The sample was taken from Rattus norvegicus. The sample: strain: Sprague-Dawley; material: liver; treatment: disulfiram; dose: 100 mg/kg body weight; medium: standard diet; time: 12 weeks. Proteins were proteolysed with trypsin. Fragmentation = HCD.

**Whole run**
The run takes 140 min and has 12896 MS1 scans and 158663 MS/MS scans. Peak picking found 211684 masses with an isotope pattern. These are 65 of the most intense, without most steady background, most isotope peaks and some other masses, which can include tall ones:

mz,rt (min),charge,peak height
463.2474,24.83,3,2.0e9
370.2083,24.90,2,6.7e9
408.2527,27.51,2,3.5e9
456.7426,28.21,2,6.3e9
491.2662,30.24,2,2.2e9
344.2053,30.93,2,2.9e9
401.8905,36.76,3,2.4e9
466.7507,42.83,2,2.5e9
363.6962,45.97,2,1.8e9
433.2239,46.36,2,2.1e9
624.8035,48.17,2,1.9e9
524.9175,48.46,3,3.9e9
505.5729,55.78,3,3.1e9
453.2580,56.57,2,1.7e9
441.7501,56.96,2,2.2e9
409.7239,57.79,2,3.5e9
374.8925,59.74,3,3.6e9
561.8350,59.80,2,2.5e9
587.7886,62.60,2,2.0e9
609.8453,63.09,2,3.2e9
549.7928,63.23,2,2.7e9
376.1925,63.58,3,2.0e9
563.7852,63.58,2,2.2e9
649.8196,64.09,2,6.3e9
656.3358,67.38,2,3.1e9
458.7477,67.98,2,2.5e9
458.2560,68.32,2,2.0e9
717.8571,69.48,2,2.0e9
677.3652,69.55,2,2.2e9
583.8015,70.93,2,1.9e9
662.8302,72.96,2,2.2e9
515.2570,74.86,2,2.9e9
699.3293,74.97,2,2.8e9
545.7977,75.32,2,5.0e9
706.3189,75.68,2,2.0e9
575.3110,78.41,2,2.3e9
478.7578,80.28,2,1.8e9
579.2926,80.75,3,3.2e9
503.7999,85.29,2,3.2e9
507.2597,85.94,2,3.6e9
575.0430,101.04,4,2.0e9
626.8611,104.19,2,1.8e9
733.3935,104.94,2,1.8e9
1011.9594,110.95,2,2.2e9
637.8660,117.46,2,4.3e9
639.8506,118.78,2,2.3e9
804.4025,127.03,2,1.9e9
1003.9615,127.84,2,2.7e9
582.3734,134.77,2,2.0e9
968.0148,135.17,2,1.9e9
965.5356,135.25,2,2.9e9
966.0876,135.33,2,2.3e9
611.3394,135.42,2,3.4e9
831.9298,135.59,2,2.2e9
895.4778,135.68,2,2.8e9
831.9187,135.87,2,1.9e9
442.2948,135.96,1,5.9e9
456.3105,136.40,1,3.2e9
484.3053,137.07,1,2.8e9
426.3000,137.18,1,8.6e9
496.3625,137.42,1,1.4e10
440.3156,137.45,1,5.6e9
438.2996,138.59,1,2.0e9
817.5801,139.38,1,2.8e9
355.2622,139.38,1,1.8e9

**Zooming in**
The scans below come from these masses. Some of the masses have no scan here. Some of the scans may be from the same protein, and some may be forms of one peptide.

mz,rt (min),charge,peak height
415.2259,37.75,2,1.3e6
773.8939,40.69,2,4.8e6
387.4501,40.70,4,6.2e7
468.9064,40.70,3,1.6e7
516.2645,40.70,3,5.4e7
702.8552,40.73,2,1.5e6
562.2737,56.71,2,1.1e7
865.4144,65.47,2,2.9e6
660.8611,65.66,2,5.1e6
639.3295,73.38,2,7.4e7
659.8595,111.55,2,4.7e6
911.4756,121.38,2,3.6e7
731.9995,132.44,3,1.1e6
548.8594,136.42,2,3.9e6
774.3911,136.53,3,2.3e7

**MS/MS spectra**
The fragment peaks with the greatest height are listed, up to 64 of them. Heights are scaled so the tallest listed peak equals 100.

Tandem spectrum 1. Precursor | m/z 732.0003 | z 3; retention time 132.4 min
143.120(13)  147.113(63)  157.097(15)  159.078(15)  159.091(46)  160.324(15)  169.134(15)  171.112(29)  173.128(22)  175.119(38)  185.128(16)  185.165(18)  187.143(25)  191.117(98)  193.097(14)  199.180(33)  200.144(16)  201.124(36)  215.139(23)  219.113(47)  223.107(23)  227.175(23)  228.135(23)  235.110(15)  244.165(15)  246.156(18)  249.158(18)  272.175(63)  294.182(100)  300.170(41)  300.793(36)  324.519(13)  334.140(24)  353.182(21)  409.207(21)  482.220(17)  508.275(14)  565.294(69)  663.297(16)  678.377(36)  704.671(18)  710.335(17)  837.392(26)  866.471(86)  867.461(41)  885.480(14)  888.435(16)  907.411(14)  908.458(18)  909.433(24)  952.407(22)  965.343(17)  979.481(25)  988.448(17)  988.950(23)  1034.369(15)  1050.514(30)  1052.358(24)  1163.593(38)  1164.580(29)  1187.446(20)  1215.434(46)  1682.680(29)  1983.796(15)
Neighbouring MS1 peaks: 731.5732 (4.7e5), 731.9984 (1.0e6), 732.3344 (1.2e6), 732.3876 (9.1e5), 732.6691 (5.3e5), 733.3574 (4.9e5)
Peptide call: FADDTYTESYISTIGVDFK with a sodium ion in place of a proton (+21.982 Da) (unlocalised) (confidence 0.90)
Protein: Ras-related protein Rab-1A (Rab1A, Q6NYB7) (or a close relative)
Ion assignments: 147.113 y1 | 191.117 a2 | 219.113 b2 | 294.182 y2 | 334.140 b3 | 409.207 y3 | 508.275 y4 | 565.294 y5 | 678.377 y6 | 866.471 y8 | 965.343 b8 | 988.448 y17²⁺ | 988.950 y17²⁺ isotope | 1034.369 b9-H2O | 1187.446 a10 | 1215.434 b10

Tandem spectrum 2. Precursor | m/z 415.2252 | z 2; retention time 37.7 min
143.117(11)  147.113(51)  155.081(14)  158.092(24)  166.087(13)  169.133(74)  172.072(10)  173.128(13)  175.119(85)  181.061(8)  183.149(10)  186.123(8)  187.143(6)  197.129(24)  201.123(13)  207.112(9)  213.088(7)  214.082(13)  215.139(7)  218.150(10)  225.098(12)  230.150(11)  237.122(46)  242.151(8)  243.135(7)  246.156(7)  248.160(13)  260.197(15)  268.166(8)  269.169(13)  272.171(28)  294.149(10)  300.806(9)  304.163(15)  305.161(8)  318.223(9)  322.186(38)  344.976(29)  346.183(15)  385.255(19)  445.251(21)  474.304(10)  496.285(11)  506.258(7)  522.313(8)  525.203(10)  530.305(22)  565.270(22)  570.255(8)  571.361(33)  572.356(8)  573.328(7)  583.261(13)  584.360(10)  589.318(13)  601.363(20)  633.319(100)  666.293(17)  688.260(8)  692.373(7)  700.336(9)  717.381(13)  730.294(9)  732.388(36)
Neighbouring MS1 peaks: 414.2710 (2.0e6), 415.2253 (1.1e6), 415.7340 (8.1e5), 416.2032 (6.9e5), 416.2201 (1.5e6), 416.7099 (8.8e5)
Peptide call: PVSIEER (confidence 0.85); or anything else (confidence 0.15)
Protein: Eukaryotic translation initiation factor 3 subunit B (Eif3b, Q4G061)
Ion assignments: 158.092 y1-NH3 | 169.133 a2 | 175.119 y1 | 197.129 b2 | 304.163 y2 | 633.319 y5 | 732.388 y6

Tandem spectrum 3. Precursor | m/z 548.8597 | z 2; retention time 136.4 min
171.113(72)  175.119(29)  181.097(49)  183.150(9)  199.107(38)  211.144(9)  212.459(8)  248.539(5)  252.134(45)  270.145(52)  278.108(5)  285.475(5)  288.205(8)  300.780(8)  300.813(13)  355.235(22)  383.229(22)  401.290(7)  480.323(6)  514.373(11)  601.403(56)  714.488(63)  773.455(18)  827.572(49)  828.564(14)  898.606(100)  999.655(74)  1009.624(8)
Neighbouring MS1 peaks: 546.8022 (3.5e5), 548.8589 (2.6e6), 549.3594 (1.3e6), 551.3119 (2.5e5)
Peptide call: PTALLSLLLR (confidence 0.99)
Protein: Glucokinase regulatory protein (Gckr, Q07071)
Ion assignments: 171.113 a2 | 175.119 y1 | 181.097 b2-H2O | 199.107 b2 | 252.134 b3-H2O | 270.145 b3 | 288.205 y2 | 355.235 a4 | 383.229 b4 | 401.290 y3 | 514.373 y4 | 601.403 y5 | 714.488 y6 | 827.572 y7 | 898.606 y8 | 999.655 y9

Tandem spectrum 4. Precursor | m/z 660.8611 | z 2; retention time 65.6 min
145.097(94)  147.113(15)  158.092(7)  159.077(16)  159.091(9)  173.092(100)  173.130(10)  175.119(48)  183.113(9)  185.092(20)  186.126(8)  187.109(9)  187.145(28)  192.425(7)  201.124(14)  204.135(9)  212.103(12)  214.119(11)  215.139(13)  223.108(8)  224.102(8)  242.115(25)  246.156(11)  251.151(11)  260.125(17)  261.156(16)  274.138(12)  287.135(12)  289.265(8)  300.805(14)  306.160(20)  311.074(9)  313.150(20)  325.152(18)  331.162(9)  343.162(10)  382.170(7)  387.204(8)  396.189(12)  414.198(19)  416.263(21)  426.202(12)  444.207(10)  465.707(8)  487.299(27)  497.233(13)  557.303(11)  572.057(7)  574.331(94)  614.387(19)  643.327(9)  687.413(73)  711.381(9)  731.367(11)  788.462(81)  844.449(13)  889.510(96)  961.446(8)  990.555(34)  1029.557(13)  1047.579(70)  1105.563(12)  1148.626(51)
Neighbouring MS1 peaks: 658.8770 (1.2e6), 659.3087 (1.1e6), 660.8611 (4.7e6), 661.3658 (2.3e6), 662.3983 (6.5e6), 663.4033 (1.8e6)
Peptide call: TATGTTTLSAGLAR (confidence 0.99)
Protein: WAP four-disulfide core domain protein 2 (Wfdc2, Q8CHN3)
Ion assignments: 145.097 a2 | 158.092 y1-NH3 | 159.077 TG internal | 173.092 b2 | 173.130 LS-CO internal | 175.119 y1 | 183.113 LS-H2O internal | 187.145 TL-CO internal | 201.124 LS internal | 215.139 TL internal | 242.115 TGT-H2O internal | 246.156 y2 | 260.125 TGT internal | 274.138 b3 | 313.150 b4-H2O | 331.162 b4 | 414.198 b5-H2O | 416.263 y4 | 487.299 y5 | 557.303 y6-NH3 | 574.331 y6 | 687.413 y7 | 788.462 y8 | 889.510 y9 | 990.555 y10 | 1047.579 y11 | 1148.626 y12

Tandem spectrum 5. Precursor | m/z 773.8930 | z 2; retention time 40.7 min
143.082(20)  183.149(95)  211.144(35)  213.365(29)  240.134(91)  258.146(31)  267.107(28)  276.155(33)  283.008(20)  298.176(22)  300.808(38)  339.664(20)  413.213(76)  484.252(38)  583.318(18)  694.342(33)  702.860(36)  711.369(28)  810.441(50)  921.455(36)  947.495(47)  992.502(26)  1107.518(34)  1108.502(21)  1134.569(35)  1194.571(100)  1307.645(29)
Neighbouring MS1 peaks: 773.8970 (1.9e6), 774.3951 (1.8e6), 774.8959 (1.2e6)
Peptide call: AAPISC(cam)HVQVAHEK (confidence 0.99)
Protein: Glucokinase regulatory protein (Gckr, Q07071)
Ion assignments: 143.082 b2 | 183.149 PI-CO internal | 211.144 PI internal | 240.134 b3 | 258.146 y2-H2O | 267.107 HE internal | 276.155 y2 | 298.176 PIS internal | 413.213 y3 | 484.252 y4 | 583.318 y5 | 694.342 y6-NH3 | 702.860 y12²⁺ | 711.369 y6 | 810.441 y7 | 947.495 y8 | 1107.518 y9 | 1134.569 b11 | 1194.571 y10 | 1307.645 y11

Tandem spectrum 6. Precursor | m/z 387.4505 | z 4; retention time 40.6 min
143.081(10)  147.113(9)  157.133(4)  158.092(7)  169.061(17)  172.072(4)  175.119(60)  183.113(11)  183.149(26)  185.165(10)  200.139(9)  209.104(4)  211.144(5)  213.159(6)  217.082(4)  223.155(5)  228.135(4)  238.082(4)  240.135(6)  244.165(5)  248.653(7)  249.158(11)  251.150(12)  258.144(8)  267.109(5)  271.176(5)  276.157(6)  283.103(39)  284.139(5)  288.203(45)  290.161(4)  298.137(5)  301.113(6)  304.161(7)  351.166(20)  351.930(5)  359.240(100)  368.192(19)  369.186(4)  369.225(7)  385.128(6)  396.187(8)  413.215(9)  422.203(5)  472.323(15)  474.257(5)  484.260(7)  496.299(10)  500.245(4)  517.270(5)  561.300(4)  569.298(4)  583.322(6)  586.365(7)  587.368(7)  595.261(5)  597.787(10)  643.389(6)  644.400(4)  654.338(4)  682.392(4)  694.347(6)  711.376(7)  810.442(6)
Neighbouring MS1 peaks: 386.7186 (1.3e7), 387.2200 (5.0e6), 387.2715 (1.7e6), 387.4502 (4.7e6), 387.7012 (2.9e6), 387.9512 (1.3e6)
The same neutral mass as scan 5, in a different charge state and at about the same time. Recurring here: that scan's b2, b3, y2, y3, y4, y5, y6 and y7.
Peptide call: AAPISC(cam)HVQVAHEK (confidence 0.99)
Protein: Glucokinase regulatory protein (Gckr, Q07071)
Ion assignments: 143.081 b2 | 147.113 y1 | 240.135 b3 | 258.144 y2-H2O | 276.157 y2 | 351.930 y12⁴⁺ | 396.187 y3-NH3 | 413.215 y3 | 474.257 y8²⁺ | 484.260 y4 | 583.322 y5 | 597.787 y10²⁺ | 654.338 y11²⁺ | 694.347 y6-NH3 | 711.376 y6 | 810.442 y7

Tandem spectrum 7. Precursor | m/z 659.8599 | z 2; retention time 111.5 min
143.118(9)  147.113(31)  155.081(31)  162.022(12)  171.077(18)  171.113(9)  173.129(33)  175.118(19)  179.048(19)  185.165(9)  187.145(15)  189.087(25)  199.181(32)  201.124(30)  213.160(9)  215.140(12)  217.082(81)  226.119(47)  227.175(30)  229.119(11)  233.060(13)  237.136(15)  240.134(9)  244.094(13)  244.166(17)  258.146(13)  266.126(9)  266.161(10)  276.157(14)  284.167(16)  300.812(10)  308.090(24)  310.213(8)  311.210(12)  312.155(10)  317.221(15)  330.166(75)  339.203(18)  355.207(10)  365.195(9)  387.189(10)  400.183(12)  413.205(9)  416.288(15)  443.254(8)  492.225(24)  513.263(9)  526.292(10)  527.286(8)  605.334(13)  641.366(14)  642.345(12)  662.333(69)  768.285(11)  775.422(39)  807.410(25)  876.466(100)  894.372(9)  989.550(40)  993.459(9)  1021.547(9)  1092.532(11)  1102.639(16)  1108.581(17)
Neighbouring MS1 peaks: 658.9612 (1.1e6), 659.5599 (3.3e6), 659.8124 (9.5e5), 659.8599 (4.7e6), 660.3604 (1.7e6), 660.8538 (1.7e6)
Peptide call: TDLLTLGLSEEK (confidence 0.99)
Protein: COMM domain containing 7 (Commd7, A0ABK0LV51)
Ion assignments: 143.118 LG-CO internal | 147.113 y1 | 171.113 LG internal | 173.129 LS-CO internal | 187.145 LT-CO internal | 189.087 a2 | 199.181 LL-CO internal | 201.124 LS internal | 215.140 LT internal | 217.082 b2 | 227.175 LL internal | 229.119 DL internal | 258.146 y2-H2O | 276.157 y2 | 312.155 b3-H2O | 330.166 b3 | 387.189 y3-H2O | 443.254 b4 | 492.225 y4 | 526.292 b5-H2O | 662.333 y6 | 775.422 y7 | 876.466 y8 | 989.550 y9 | 1102.639 y10

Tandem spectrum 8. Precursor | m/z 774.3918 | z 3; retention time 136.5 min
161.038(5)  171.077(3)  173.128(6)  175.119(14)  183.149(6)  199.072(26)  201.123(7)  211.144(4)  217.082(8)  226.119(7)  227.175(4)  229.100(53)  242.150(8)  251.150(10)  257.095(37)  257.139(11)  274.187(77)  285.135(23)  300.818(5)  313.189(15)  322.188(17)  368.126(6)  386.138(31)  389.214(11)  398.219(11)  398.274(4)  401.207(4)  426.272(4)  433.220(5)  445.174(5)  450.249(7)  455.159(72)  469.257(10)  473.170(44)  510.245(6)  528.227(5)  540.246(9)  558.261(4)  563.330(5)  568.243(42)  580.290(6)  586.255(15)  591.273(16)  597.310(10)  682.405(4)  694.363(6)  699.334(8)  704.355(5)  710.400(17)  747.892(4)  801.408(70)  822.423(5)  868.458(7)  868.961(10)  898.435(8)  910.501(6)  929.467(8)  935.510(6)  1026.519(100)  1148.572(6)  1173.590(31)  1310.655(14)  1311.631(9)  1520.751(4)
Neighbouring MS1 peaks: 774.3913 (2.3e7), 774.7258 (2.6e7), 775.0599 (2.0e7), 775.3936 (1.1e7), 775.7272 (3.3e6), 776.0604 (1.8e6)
Peptide call: C(pyrocam)IESLLQAIHFPQPLSDDVR (confidence 0.75); or anything else (confidence 0.25)
Protein: Glucokinase regulatory protein (Gckr, Q07071), if the peptide is right
Ion assignments: 173.128 SL-CO internal | 175.119 y1 | 183.149 PL-CO internal | 199.072 ES-H2O internal | 201.123 SL internal | 211.144 PL internal | 217.082 ES internal | 226.119 PQ internal | 227.175 LL internal | 229.100 a2 | 242.150 LQ internal | 251.150 IH internal | 257.095 b2 | 257.139 HF-CO internal | 274.187 y2 | 285.135 HF internal | 313.189 LQA internal | 322.188 AIH internal | 368.126 b3-H2O | 386.138 b3 | 389.214 y3 | 398.219 IHF internal | 401.207 y7²⁺ | 426.272 LLQA internal | 445.174 a4 | 450.249 QAIH internal | 455.159 b4-H2O | 469.257 AIHF internal | 473.170 b4 | 510.245 HFPQ internal | 528.227 PLSDD internal | 558.261 a5 | 568.243 b5-H2O | 586.255 b5 | 591.273 y5 | 699.334 b6 | 704.355 y6 | 747.892 y13²⁺ | 801.408 y7 | 868.458 y15²⁺ | 868.961 y15²⁺ isotope | 898.435 b8 | 929.467 y8 | 1026.519 y9 | 1148.572 b10 | 1173.590 y10 | 1310.655 y11 | 1520.751 b13

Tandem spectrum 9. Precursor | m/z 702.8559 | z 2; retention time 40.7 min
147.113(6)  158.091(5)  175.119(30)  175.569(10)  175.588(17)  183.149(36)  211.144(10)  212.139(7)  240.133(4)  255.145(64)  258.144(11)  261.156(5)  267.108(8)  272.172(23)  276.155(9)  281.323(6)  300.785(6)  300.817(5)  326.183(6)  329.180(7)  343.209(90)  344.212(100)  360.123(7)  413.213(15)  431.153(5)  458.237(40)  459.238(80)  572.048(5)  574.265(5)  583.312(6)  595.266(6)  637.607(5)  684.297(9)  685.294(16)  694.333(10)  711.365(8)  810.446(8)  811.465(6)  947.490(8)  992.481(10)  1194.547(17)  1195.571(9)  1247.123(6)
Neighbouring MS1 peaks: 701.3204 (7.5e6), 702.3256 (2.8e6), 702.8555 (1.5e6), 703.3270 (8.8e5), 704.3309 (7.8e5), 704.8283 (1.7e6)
Compared with scan 5, the neutral mass is about 142.07 Da lighter. Recurring here: scan 5's y2, y3, y5, y6, y7, y8 and y10. Shifted by that mass: scan 5's b11 to 992.481 (b9 here).
Peptide call: PISC(cam)HVQVAHEK (confidence 0.99)
Protein: Glucokinase regulatory protein (Gckr, Q07071)
Ion assignments: 147.113 y1 | 183.149 a2 | 211.144 b2 | 258.144 y2-H2O | 276.155 y2 | 413.213 y3 | 583.312 y5 | 595.266 b5 | 694.333 b6 | 711.365 y6 | 810.446 y7 | 947.490 y8 | 992.481 b9 | 1194.547 y10

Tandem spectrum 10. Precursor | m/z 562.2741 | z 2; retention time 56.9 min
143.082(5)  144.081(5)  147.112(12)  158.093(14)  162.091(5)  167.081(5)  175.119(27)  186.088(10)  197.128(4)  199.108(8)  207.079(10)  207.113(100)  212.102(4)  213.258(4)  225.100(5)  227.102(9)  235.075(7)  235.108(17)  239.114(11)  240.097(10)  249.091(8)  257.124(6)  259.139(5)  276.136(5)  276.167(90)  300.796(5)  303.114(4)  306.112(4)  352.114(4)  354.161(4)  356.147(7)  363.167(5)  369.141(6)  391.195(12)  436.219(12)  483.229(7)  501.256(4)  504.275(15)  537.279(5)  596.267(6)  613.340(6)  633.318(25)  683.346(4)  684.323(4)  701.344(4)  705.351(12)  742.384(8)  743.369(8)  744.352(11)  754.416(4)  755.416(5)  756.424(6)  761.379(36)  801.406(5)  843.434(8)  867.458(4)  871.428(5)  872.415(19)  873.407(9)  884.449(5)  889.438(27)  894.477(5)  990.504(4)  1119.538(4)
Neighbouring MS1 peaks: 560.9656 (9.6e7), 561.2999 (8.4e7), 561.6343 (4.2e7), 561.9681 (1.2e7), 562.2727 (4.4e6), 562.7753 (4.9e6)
Peptide call: SFQQELDTR (confidence 0.99)
Protein: Translin-associated protein X (Tsnax, Q9JHB5)
Ion assignments: 158.093 y1-NH3 | 175.119 y1 | 207.113 a2 | 235.108 b2 | 257.124 QQ internal | 259.139 y2-NH3 | 276.136 FQ internal | 276.167 y2 | 363.167 b3 | 391.195 y3 | 436.219 y7-H2O²⁺ | 504.275 y4 | 633.318 y5 | 743.369 y6-H2O | 744.352 y6-NH3 | 761.379 y6 | 871.428 y7-H2O | 872.415 y7-NH3 | 889.438 y7

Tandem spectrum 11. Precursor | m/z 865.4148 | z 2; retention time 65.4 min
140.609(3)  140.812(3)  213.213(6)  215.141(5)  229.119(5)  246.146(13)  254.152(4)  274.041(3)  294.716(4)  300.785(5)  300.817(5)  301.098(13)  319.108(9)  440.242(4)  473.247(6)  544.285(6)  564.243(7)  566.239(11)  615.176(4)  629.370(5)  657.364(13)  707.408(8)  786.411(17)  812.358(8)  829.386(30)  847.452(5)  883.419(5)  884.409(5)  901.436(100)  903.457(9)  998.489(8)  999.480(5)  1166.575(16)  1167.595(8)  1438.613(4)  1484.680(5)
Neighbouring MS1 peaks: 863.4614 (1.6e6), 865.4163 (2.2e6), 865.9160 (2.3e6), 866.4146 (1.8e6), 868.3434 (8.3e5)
Peptide call: RSTQALEDPPAC(cam)GTLN (confidence 0.99)
Protein: Glucokinase regulatory protein (Gckr, Q07071)
Ion assignments: 229.119 y2-NH3 | 246.146 y2 | 301.098 C(cam)GT-H2O internal | 319.108 C(cam)GT internal | 473.247 b4 | 544.285 b5 | 564.243 y5 | 629.370 a6 | 657.364 b6 | 786.411 b7 | 812.358 y8-NH3 | 829.386 y8 | 883.419 b8-H2O | 884.409 b8-NH3 | 901.436 b8 | 998.489 b9 | 1166.575 b11 | 1484.680 b14

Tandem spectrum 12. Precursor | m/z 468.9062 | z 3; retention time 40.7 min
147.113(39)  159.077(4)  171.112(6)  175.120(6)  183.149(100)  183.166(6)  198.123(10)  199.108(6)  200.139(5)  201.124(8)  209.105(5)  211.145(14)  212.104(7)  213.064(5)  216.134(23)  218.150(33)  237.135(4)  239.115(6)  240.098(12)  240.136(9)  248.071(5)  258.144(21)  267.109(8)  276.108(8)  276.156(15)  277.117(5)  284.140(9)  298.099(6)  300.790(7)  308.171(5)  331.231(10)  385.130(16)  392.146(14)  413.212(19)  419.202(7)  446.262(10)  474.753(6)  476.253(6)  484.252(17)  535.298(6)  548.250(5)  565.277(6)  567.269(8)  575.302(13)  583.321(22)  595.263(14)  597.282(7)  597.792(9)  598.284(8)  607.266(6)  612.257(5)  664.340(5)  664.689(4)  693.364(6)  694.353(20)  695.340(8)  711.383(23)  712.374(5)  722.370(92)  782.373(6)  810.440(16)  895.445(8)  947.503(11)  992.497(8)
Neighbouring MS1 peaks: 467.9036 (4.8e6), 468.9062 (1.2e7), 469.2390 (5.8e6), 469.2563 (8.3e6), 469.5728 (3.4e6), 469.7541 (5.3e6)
Same neutral mass as scan 9, in a different charge state and at about the same time. The peaks in common include that scan's b5, b9, y1, y2, y3, y5, y7 and y8.
Peptide call: PISC(cam)HVQVAHEK (confidence 0.99)
Protein: Glucokinase regulatory protein (Gckr, Q07071)
Ion assignments: 147.113 y1 | 171.112 VA internal | 183.149 a2 | 201.124 IS internal | 209.105 AH internal | 211.145 b2 | 237.135 HV internal | 239.115 HE-CO internal | 248.071 SC(cam) internal | 258.144 y2-H2O | 267.109 HE internal | 276.156 y2 | 298.099 C(cam)H internal | 308.171 VAH internal | 385.130 SC(cam)H internal | 413.212 y3 | 484.252 y4 | 565.277 b10²⁺ | 567.269 a5 | 583.321 y5 | 595.263 b5 | 597.792 y10²⁺ | 693.364 y6-H2O | 694.353 y6-NH3 | 711.383 y6 | 810.440 y7 | 947.503 y8 | 992.497 b9

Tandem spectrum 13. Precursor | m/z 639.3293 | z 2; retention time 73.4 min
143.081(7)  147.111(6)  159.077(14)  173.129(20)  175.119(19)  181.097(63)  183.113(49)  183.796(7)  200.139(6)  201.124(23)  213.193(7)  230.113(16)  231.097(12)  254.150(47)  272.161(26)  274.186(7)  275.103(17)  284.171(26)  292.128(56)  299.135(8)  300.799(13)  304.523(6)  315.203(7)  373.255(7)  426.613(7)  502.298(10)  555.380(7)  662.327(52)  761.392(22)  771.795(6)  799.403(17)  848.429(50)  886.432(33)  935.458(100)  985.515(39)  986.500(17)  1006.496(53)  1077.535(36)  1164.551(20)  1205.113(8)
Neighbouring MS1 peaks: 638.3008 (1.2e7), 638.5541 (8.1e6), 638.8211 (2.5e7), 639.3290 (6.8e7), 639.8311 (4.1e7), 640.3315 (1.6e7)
Peptide call: LSAASSVC(cam)EVVR (confidence 0.99)
Protein: Glucokinase regulatory protein (Gckr, Q07071)
Ion assignments: 143.081 AA internal | 159.077 SA internal | 173.129 a2 | 175.119 y1 | 183.113 b2-H2O | 201.124 b2 | 230.113 SAA internal | 254.150 b3-H2O | 272.161 b3 | 274.186 y2 | 373.255 y3 | 502.298 y4 | 662.327 y5 | 761.392 y6 | 848.429 y7 | 935.458 y8 | 1006.496 y9 | 1077.535 y10

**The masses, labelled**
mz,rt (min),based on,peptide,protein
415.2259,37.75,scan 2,PVSIEER,Eif3b
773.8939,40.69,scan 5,AAPISC(cam)HVQVAHEK,Gckr
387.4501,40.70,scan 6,AAPISC(cam)HVQVAHEK,Gckr
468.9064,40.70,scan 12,PISC(cam)HVQVAHEK,Gckr
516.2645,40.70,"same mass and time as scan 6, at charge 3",AAPISC(cam)HVQVAHEK,Gckr
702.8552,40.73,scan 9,PISC(cam)HVQVAHEK,Gckr
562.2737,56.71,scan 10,SFQQELDTR,Tsnax
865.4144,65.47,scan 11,RSTQALEDPPAC(cam)GTLN,Gckr
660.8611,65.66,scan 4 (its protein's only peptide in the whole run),TATGTTTLSAGLAR,Wfdc2 (rests on one peptide)
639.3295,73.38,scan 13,LSAASSVC(cam)EVVR,Gckr
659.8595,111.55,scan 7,TDLLTLGLSEEK,Commd7
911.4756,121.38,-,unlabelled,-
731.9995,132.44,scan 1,"FADDTYTESYISTIGVDFK plus a sodium ion in place of a proton (+21.982 Da), site not determined",Rab1A (or a close relative)
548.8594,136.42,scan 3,PTALLSLLLR,Gckr
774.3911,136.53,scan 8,C(pyrocam)IESLLQAIHFPQPLSDDVR (uncertain),"Gckr, if the peptide is right"

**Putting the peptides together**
- Scans 3, 5, 6, 9, 11, 12 and 13: 5 peptides of Glucokinase regulatory protein (Gckr, Q07071). These scans cover residues 554-567, 572-581, 591-602 and 612-627 of its 627 residues. Scan 8 may belong here too.